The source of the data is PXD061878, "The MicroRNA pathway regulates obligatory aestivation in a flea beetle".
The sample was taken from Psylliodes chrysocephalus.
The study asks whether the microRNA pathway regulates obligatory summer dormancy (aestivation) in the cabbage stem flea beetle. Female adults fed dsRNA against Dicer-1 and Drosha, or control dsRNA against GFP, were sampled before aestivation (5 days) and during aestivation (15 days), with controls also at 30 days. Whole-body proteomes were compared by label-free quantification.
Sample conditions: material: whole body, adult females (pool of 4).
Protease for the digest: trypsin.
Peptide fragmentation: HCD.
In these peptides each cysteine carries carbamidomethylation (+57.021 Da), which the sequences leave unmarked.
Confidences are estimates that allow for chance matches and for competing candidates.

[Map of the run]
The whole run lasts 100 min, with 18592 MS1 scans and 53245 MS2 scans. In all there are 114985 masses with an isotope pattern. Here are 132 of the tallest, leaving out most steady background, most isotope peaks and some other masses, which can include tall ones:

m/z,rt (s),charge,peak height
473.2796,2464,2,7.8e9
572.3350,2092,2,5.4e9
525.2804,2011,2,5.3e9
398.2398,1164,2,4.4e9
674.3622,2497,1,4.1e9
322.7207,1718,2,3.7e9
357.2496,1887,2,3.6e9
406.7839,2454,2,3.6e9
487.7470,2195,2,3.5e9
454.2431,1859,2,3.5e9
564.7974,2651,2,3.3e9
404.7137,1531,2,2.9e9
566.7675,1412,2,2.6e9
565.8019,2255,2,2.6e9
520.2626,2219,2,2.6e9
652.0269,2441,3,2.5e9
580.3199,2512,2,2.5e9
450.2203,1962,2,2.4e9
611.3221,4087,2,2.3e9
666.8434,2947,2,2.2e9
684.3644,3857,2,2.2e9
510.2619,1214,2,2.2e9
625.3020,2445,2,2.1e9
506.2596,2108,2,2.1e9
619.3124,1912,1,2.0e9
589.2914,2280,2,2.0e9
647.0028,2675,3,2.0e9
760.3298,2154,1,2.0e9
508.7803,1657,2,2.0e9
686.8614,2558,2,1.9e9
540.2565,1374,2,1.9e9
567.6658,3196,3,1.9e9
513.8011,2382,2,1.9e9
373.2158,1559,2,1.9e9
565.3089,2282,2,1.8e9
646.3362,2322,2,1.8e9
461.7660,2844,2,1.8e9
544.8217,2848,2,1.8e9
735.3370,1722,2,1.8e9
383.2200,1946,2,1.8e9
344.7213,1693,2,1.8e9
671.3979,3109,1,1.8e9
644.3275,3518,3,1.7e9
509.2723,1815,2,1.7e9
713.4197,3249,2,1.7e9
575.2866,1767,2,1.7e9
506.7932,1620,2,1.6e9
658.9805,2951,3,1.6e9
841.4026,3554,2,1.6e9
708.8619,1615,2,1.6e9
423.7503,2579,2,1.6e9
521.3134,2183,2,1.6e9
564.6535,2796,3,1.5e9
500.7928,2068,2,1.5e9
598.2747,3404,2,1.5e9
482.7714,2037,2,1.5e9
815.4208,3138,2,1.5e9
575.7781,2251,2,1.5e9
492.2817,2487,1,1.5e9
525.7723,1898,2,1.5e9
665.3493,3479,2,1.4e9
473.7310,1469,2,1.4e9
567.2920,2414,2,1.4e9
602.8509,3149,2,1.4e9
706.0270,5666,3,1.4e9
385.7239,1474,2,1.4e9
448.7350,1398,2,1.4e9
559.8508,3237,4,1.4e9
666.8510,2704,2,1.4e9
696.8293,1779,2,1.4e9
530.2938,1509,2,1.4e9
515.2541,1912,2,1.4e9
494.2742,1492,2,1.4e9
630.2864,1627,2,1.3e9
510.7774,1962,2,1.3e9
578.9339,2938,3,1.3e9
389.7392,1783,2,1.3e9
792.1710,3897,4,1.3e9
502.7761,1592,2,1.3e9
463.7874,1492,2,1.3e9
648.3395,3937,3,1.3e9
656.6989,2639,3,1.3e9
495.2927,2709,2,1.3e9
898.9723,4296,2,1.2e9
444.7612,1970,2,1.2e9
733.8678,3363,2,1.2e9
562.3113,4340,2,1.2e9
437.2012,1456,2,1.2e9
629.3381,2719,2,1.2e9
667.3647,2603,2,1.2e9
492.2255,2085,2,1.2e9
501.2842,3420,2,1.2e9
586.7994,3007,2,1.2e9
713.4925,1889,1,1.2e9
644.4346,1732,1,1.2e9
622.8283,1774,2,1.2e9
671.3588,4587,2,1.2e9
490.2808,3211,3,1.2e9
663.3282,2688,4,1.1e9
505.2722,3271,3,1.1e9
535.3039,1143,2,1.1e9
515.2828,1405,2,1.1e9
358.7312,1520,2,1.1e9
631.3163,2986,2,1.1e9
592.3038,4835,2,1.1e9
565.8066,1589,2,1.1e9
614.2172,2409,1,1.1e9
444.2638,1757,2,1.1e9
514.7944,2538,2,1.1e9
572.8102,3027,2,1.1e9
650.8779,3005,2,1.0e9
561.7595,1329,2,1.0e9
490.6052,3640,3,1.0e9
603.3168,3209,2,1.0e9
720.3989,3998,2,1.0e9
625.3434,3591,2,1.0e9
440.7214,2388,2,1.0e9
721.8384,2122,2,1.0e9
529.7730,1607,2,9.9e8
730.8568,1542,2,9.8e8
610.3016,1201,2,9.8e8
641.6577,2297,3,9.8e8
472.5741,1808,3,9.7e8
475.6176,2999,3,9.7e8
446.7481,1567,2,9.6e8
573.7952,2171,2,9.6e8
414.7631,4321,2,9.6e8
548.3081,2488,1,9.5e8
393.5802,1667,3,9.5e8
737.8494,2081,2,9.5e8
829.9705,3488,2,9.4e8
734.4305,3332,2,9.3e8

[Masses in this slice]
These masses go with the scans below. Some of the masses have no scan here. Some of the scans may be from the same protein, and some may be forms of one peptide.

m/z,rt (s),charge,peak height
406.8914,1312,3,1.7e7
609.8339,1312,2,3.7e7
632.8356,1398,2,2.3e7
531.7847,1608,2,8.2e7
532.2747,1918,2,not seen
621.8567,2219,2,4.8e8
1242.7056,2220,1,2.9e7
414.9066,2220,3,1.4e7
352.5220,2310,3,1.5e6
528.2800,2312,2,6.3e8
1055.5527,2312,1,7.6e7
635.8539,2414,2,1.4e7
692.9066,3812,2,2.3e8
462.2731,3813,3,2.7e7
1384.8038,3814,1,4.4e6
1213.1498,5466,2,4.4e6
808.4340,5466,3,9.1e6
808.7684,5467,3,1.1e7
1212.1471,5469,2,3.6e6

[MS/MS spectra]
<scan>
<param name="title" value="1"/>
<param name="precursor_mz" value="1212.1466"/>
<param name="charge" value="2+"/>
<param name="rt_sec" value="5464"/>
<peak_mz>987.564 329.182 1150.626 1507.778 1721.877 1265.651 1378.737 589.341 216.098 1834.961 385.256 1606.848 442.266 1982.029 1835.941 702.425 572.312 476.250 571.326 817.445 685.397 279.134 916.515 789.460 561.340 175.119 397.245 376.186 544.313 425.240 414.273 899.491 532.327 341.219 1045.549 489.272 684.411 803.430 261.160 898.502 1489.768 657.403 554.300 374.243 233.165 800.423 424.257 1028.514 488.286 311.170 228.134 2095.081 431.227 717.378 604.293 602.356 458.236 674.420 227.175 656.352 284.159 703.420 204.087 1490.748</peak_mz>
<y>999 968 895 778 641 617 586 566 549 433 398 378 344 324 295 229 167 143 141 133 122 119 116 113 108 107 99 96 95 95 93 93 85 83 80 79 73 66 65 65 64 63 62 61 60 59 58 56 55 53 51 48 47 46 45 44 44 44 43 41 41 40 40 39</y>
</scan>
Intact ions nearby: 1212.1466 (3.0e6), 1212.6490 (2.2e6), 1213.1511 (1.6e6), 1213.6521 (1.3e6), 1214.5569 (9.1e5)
Labelled peaks: {"175.119": "y1 +R", "385.256": "y3 +PL", "532.327": "y4 +F", "789.460": "y7 +SLG", "987.564": "y9 +PT", "1150.626": "y10 +Y", "1265.651": "y11 +D", "1378.737": "y12 +L", "1507.778": "y13 +E", "1606.848": "y14 +V", "1982.029": "y17 +FLD", "216.098": "b2 +TN", "329.182": "b3 +L", "442.266": "b4 +L", "589.341": "b5 +F", "702.425": "b6 +L", "817.445": "b7 +D", "916.515": "b8 +V", "1045.549": "b9 +E", "1721.877": "b15", "1834.961": "b16 +L", "1489.768": "y13-18", "1490.748": "y13-17", "311.170": "b3-18", "424.257": "b4-18", "425.240": "b4-17", "571.326": "b5-18", "572.312": "b5-17", "684.411": "b6-18", "685.397": "b6-17", "800.423": "b7-17", "898.502": "b8-18", "899.491": "b8-17", "414.273": "a4", "561.340": "a5", "674.420": "a6", "227.175": "LL internal", "228.134": "NL internal", "233.165": "LF-28 internal", "261.160": "LF internal", "341.219": "NLL internal", "374.243": "LLF internal", "376.186": "FLD internal", "488.286": "NLLF internal", "489.272": "LFLD internal"}
Sequences that fit:
#1 TNLLFLDVELDYPTSLGFPLR (confident)

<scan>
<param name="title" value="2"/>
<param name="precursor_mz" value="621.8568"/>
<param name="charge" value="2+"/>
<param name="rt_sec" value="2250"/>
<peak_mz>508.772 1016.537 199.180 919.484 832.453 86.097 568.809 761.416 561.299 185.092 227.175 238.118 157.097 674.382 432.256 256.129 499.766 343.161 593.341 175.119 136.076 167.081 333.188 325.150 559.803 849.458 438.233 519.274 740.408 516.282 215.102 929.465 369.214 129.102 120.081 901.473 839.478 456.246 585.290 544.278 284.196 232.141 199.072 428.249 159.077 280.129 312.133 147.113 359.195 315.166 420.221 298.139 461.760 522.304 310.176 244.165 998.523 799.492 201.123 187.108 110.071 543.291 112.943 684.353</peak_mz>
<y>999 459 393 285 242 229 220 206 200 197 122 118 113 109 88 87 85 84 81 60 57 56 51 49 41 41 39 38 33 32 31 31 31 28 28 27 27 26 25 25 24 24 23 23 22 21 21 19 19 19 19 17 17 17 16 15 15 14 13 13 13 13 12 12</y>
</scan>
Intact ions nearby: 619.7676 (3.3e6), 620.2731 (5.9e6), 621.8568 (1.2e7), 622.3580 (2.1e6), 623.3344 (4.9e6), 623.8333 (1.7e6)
Labelled peaks: {"175.119": "y1 +R", "232.141": "y2 +G", "333.188": "y3 +T", "432.256": "y4 +V", "561.299": "y5 +E", "674.382": "y6 +I", "761.416": "y7 +S", "832.453": "y8 +A", "919.484": "y9 +S", "1016.537": "y10 +P", "508.772": "y10^2", "227.175": "b2 +LI", "543.291": "y5-18", "544.278": "y5-17", "901.473": "y9-18", "998.523": "y10-18", "499.766": "y10-18^2", "199.180": "a2", "157.097": "PS-28 internal", "159.077": "SA internal", "167.081": "PS-18 internal", "185.092": "PS internal", "201.123": "SI internal", "238.118": "PSA-18 internal", "256.129": "PSA internal", "343.161": "PSAS internal", "359.195": "SASI internal", "369.214": "IPSA internal", "456.246": "PSASI internal", "585.290": "PSASIE internal", "86.097": "imm L/I"}
Sequences that fit:
#1 LIPSASIEVTGR (confident)

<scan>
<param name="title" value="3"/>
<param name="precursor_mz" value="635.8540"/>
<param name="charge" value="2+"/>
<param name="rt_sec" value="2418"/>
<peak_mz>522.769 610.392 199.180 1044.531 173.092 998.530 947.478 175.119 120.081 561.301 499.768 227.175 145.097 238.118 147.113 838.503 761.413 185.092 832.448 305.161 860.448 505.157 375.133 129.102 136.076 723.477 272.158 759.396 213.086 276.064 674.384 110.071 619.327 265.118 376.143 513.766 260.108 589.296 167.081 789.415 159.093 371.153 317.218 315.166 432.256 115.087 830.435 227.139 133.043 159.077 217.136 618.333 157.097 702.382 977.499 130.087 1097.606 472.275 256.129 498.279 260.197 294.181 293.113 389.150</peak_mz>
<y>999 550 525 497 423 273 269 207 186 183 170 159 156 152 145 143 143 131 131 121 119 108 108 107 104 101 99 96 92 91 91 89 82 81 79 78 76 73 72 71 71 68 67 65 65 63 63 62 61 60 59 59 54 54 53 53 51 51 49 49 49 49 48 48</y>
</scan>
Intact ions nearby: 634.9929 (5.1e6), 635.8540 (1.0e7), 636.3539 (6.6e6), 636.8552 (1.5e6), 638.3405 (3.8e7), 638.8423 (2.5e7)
Compared with scan 2, the neutral mass is about 27.99 Da heavier. The peaks in common include scan 2's b2, y1, y4, y5, y6, y7 and y8. Shifted by that mass, divided by the ion's charge: that scan's y9 to 947.478, y10 to 1044.531, y10^2 to 522.769.
Labelled peaks: {"175.119": "y1 +R", "432.256": "y4 +VTG", "561.301": "y5 +E", "674.384": "y6 +I", "761.413": "y7 +S", "832.448": "y8 +A", "947.478": "y9 +S(fo)", "1044.531": "y10 +P", "522.769": "y10^2", "227.175": "b2 +LI", "513.766": "y10-18^2", "199.180": "a2", "272.158": "ASI internal", "371.153": "PS(fo)AS internal"}
Sequences that fit:
#1 LIPS(fo)ASIEVTGR (fairly confident)

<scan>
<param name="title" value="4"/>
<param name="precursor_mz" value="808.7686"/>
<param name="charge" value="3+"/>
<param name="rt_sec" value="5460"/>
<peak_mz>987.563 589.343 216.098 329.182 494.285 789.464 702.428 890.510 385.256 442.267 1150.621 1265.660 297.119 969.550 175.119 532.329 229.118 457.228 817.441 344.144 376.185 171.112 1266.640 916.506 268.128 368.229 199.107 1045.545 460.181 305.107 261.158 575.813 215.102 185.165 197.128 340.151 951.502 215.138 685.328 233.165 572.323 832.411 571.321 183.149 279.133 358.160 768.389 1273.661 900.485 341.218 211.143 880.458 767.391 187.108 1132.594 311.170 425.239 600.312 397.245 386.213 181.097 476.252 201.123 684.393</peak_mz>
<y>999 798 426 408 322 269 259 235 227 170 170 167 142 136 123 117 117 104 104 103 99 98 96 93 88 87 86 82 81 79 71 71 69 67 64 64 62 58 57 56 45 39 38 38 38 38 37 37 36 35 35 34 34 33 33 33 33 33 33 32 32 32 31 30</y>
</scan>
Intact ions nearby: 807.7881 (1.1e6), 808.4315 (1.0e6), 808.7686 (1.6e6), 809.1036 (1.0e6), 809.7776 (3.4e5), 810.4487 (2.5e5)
Labelled peaks: {"175.119": "y1 +R", "385.256": "y3 +PL", "532.329": "y4 +F", "789.464": "y7 +SLG", "890.510": "y8 +T", "987.563": "y9 +P", "494.285": "y9^2", "1150.621": "y10 +Y", "575.813": "y10^2", "1265.660": "y11 +D", "216.098": "b2 +TN", "329.182": "b3 +L", "442.267": "b4 +L", "589.343": "b5 +F", "702.428": "b6 +L", "817.441": "b7 +D", "916.506": "b8 +V", "1045.545": "b9 +E", "1273.661": "b11 +LD", "368.229": "y3-17", "572.323": "y5-17", "969.550": "y9-18", "1132.594": "y10-18", "311.170": "b3-18", "425.239": "b4-17", "571.321": "b5-18", "171.112": "LG internal", "181.097": "PT-18 internal", "183.149": "PL-28 internal", "187.108": "DV-28 internal", "199.107": "PT internal", "201.123": "SL internal", "211.143": "PL internal", "215.102": "DV internal", "229.118": "LD internal", "233.165": "LF-28 internal", "261.158": "LF internal", "340.151": "ELD-18 internal", "341.218": "NLL internal", "344.144": "DVE internal", "358.160": "ELD internal", "376.185": "FLD internal", "457.228": "LDVE internal"}
Sequences that fit:
#1 TNLLFLDVELDYPTSLGFPLR selected as M+1 (confident)

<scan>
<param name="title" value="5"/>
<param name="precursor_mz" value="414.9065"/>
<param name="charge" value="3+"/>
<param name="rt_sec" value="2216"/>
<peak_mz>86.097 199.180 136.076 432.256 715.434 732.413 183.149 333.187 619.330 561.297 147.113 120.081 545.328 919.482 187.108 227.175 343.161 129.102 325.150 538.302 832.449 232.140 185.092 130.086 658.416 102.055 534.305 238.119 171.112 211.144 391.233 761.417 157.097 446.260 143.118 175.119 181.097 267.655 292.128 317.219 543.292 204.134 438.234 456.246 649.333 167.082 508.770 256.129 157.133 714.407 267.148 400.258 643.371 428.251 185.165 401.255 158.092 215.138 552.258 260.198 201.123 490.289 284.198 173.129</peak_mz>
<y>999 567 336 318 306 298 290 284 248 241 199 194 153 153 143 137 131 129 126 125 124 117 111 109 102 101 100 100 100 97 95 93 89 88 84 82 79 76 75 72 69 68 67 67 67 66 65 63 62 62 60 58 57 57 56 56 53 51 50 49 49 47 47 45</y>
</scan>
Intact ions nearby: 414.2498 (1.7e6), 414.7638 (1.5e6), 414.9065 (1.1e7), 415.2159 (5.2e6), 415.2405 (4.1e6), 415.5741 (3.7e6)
The same neutral mass as scan 2, at another charge. The peaks in common include that scan's y2, y3, y4, y5, y7, y8, y9 and y10^2.
Labelled peaks: {"175.119": "y1 +R", "232.140": "y2 +G", "333.187": "y3 +T", "432.256": "y4 +V", "561.297": "y5 +E", "761.417": "y7 +SI", "832.449": "y8 +A", "919.482": "y9 +S", "508.770": "y10^2 +P", "227.175": "b2 +LI", "158.092": "y1-17", "543.292": "y5-18", "199.180": "a2", "238.119": "PSA-18 internal", "256.129": "PSA internal", "343.161": "PSAS internal", "456.246": "PSASI internal", "86.097": "imm L/I", "102.055": "imm E"}
Sequences that fit:
#1 LIPSASIEVTGR (confident)
Probable co-eluting peptide: LGLVELGK/2 at m/z 414.76, with y1 147.113, b2 171.112, y2 204.134, b3 284.198, y3 317.219, y4 446.260, y5 545.328, y6 658.416, y7 715.434

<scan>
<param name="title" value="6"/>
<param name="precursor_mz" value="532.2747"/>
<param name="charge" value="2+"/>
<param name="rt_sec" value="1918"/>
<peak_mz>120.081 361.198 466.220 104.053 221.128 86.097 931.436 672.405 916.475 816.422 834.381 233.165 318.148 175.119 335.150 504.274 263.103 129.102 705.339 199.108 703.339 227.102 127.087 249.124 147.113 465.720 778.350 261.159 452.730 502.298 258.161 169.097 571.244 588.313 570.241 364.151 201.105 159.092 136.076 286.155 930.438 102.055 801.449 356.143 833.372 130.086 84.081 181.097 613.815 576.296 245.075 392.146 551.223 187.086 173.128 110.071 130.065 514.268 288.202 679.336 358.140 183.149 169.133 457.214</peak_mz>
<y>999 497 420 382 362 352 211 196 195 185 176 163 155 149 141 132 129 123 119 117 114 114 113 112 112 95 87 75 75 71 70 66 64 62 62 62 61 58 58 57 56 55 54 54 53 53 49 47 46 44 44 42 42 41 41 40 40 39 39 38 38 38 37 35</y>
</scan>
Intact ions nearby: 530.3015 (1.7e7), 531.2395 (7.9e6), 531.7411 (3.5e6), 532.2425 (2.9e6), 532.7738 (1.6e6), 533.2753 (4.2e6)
Labelled peaks: {"147.113": "y1 +K", "502.298": "y4 +NQL", "672.405": "y6 +GL", "801.449": "y7 +E", "916.475": "y8 +N(deam)", "263.103": "b2 +FN(deam)", "392.146": "b3 +E", "129.102": "y1-18", "130.086": "y1-17", "364.151": "a3", "84.081": "imm K-17", "86.097": "imm L/I", "102.055": "imm E", "120.081": "imm F"}
Sequences that fit:
#1 FN(deam)EGLNQLK (leaning)

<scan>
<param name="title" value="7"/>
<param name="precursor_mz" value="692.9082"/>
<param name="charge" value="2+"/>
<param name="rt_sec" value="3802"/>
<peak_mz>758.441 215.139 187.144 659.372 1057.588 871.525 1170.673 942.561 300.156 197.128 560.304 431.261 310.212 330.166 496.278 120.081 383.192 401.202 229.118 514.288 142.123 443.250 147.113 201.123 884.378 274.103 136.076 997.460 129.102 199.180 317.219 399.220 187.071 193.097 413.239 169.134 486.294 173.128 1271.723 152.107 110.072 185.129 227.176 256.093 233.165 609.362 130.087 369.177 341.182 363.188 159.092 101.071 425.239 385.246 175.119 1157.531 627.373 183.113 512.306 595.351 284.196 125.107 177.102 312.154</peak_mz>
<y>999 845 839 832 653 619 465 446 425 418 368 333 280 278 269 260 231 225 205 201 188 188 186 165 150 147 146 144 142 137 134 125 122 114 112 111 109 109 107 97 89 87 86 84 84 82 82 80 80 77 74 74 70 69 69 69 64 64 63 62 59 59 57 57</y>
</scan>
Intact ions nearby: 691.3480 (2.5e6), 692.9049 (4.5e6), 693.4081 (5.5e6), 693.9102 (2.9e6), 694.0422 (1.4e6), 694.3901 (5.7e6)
Labelled peaks: {"147.113": "y1 +K", "317.219": "y3 +GL", "431.261": "y4 +N", "560.304": "y5 +E", "659.372": "y6 +V", "758.441": "y7 +V", "871.525": "y8 +L", "942.561": "y9 +A", "1057.588": "y10 +D", "1170.673": "y11 +L", "1271.723": "y12 +T", "215.139": "b2 +LT", "443.250": "b4 +LD", "514.288": "b5 +A", "627.373": "b6 +L", "129.102": "y1-18", "130.087": "y1-17", "197.128": "b2-18", "310.212": "b3-18", "425.239": "b4-18", "496.278": "b5-18", "609.362": "b6-18", "187.144": "a2", "486.294": "a5", "185.129": "AL internal", "187.071": "DA internal", "201.123": "LD-28 internal", "229.118": "LD internal", "284.196": "ALV internal", "300.156": "LDA internal", "312.154": "TLD-18 internal", "330.166": "TLD internal", "401.202": "TLDA internal", "413.239": "LDAL internal"}
Sequences that fit:
#1 LTLDALVVENGLK (confident)

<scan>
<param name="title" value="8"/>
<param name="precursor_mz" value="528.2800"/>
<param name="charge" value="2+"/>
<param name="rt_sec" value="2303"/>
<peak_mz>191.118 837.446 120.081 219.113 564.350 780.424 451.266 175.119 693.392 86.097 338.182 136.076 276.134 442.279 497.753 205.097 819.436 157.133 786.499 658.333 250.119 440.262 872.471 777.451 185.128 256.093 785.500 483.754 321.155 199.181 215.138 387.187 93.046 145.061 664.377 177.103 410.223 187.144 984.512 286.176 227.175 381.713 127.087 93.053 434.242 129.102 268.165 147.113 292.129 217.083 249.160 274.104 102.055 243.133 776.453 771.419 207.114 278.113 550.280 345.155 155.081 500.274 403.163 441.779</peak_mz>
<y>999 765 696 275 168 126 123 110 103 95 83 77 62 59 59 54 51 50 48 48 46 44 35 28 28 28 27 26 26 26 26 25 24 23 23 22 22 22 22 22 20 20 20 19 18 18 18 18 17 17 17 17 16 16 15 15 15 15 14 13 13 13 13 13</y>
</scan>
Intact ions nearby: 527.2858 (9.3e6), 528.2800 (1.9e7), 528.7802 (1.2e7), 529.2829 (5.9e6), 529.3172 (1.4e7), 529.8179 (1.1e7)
Labelled peaks: {"175.119": "y1 +R", "338.182": "y2 +Y", "451.266": "y3 +L", "564.350": "y4 +I", "693.392": "y5 +E", "780.424": "y6 +S", "837.446": "y7 +G", "984.512": "y8 +F", "219.113": "b2 +AF", "276.134": "b3 +G", "321.155": "y2-17", "434.242": "y3-17", "381.713": "y6-18^2", "819.436": "y7-18", "410.223": "y7-18^2", "483.754": "y8-18^2", "345.155": "b4-18", "191.118": "a2", "145.061": "GS internal", "177.103": "FG-28 internal", "199.181": "IL-28 internal", "205.097": "FG internal", "215.138": "EI-28 internal", "217.083": "SE internal", "227.175": "IL internal", "243.133": "EI internal", "256.093": "GSE-18 internal", "274.104": "GSE internal", "292.129": "FGS internal", "387.187": "GSEI internal", "86.097": "imm L/I", "102.055": "imm E", "120.081": "imm F", "136.076": "imm Y"}
Sequences that fit:
#1 AFGSEILYR (confident)

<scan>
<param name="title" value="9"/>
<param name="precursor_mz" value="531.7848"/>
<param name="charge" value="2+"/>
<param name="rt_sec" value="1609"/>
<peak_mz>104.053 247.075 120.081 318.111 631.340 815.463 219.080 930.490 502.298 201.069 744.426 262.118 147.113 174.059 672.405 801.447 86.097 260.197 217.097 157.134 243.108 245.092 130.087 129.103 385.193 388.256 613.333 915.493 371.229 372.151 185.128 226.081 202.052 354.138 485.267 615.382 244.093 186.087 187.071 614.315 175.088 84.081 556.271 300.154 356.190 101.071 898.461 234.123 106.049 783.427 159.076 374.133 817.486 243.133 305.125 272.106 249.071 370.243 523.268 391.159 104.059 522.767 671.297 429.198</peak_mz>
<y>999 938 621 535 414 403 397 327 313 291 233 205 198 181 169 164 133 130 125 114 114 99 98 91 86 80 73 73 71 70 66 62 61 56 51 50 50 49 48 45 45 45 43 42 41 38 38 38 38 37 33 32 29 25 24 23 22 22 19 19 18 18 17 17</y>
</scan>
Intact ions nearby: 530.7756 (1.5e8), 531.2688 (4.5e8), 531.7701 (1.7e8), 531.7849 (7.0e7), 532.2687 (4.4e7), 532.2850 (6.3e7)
Labelled peaks: {"147.113": "y1 +K", "260.197": "y2 +L", "388.256": "y3 +Q", "502.298": "y4 +N", "615.382": "y5 +L", "672.405": "y6 +G", "801.447": "y7 +E", "915.493": "y8 +N", "262.118": "b2 +FN", "391.159": "b3 +E", "129.103": "y1-18", "130.087": "y1-17", "370.243": "y3-18", "371.229": "y3-17", "485.267": "y4-17", "898.461": "y8-17", "245.092": "b2-17", "374.133": "b3-17", "234.123": "a2", "523.268": "p-17^2", "300.154": "EGL internal", "356.190": "LNQ internal", "84.081": "imm K-17", "86.097": "imm L/I", "101.071": "imm Q", "120.081": "imm F"}
Sequences that fit:
#1 FNEGLNQLK (confident)

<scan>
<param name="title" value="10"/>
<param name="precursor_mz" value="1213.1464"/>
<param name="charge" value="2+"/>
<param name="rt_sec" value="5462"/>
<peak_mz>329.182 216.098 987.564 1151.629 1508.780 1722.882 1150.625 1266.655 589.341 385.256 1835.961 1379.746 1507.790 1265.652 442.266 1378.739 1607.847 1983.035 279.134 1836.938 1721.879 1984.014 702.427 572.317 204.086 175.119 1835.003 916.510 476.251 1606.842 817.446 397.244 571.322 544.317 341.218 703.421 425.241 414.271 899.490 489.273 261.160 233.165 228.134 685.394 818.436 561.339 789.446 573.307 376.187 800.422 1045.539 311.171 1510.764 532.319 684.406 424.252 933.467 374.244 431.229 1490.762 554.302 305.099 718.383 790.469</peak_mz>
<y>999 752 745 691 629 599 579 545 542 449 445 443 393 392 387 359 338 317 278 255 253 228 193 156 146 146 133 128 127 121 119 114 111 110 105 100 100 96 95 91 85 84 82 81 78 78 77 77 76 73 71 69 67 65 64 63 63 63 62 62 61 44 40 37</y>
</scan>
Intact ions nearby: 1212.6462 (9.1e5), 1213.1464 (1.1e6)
Labelled peaks: {"175.119": "y1 +R", "385.256": "y3 +PL", "532.319": "y4 +F", "987.564": "y9", "1150.625": "y10 +Y", "1265.652": "y11 +D", "1378.739": "y12 +L", "1507.790": "y13 +E", "1606.842": "y14 +V", "216.098": "b2 +TN", "329.182": "b3 +L", "442.266": "b4 +L", "817.446": "b7 +FLD", "916.510": "b8 +V", "1721.879": "b15", "1490.762": "y13-17", "311.171": "b3-18", "424.252": "b4-18", "425.241": "b4-17", "571.322": "b5-18", "684.406": "b6-18", "685.394": "b6-17", "800.422": "b7-17", "899.490": "b8-17", "414.271": "a4", "789.446": "a7", "228.134": "NL internal", "233.165": "LF-28 internal", "261.160": "LF internal", "341.218": "NLL internal", "374.244": "LLF internal", "376.187": "FLD internal", "489.273": "LFLD internal", "1151.629": "y10+i", "1266.655": "y11+i", "1379.746": "y12+i", "1508.780": "y13+i", "1607.847": "y14+i", "1722.882": "b15+i"}
Sequences that fit:
#1 TNLLFLDVELDYPTSLGFPLR selected as M+2 (confident)

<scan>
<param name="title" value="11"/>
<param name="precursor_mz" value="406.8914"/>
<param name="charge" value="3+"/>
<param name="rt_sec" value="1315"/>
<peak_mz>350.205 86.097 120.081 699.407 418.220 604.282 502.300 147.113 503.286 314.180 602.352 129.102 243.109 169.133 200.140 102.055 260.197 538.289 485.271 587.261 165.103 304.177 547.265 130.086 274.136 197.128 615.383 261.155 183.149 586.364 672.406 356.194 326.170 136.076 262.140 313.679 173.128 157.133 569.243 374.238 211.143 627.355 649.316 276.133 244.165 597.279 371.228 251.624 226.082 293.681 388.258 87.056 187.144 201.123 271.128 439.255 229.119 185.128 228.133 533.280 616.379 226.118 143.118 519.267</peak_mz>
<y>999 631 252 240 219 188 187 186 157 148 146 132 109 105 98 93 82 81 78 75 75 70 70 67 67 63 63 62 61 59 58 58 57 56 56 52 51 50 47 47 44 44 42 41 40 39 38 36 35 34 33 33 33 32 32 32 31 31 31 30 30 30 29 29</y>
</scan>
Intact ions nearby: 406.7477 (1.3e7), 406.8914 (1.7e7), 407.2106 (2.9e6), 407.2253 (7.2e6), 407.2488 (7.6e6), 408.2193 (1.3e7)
Relative to scan 9, the neutral mass is about 156.10 Da heavier. The peaks in common include scan 9's y1, y2, y3, y4, y5 and y6. Moved by the same mass: scan 9's b2 to 418.220 (b3 here), b3 to 547.265 (b4 here).
Labelled peaks: {"147.113": "y1 +K", "260.197": "y2 +L", "388.258": "y3 +Q", "502.300": "y4 +N", "615.383": "y5 +L", "672.406": "y6 +G", "304.177": "b2 +RF", "418.220": "b3 +N", "547.265": "b4 +E", "274.136": "b4^2", "604.282": "b5 +G", "129.102": "y1-18", "130.086": "y1-17", "371.228": "y3-17", "485.271": "y4-17", "587.261": "b5-17", "519.267": "a4", "356.194": "LNQ internal", "86.097": "imm L/I", "87.056": "imm N", "102.055": "imm E", "120.081": "imm F"}
Sequences that fit:
#1 RFNEGLNQLK (confident)

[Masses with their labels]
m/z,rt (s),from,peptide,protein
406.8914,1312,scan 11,RFNEGLNQLK,Apolipophorin (A0A9P0CET2)
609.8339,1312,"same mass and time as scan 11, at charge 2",RFNEGLNQLK,Apolipophorin (A0A9P0CET2)
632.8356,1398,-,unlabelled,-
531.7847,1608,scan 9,FNEGLNQLK,Apolipophorin (A0A9P0CET2)
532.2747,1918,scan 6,FN(deam)EGLNQLK (uncertain),"Apolipophorin (A0A9P0CET2), if the peptide is right"
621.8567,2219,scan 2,LIPSASIEVTGR,Apolipophorin (A0A9P0CET2)
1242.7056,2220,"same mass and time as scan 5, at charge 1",LIPSASIEVTGR,Apolipophorin (A0A9P0CET2)
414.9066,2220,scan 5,LIPSASIEVTGR,Apolipophorin (A0A9P0CET2)
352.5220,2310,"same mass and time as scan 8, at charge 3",AFGSEILYR,Apolipophorin (A0A9P0CET2)
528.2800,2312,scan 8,AFGSEILYR,Apolipophorin (A0A9P0CET2)
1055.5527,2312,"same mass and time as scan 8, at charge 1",AFGSEILYR,Apolipophorin (A0A9P0CET2)
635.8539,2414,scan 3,LIPS(fo)ASIEVTGR,Apolipophorin (A0A9P0CET2)
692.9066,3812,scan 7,LTLDALVVENGLK,Apolipophorin (A0A9P0CET2)
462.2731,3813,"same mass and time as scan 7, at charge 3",LTLDALVVENGLK,Apolipophorin (A0A9P0CET2)
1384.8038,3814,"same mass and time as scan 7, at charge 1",LTLDALVVENGLK,Apolipophorin (A0A9P0CET2)
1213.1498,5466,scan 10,TNLLFLDVELDYPTSLGFPLR selected as M+2,Apolipophorin (A0A9P0CET2)
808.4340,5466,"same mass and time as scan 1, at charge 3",TNLLFLDVELDYPTSLGFPLR,Apolipophorin (A0A9P0CET2)
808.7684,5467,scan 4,TNLLFLDVELDYPTSLGFPLR selected as M+1,Apolipophorin (A0A9P0CET2)
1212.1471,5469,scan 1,TNLLFLDVELDYPTSLGFPLR,Apolipophorin (A0A9P0CET2)

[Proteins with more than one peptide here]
- Scans 1, 2, 3, 4, 5, 7, 8, 9, 10 and 11: 6 peptides of Apolipophorin (PSYICH_LOCUS3168, A0A9P0CET2). These scans cover residues 751-759, 780-789, 797-817 and 851-875 of its 3356 residues. Scan 6 may belong here too.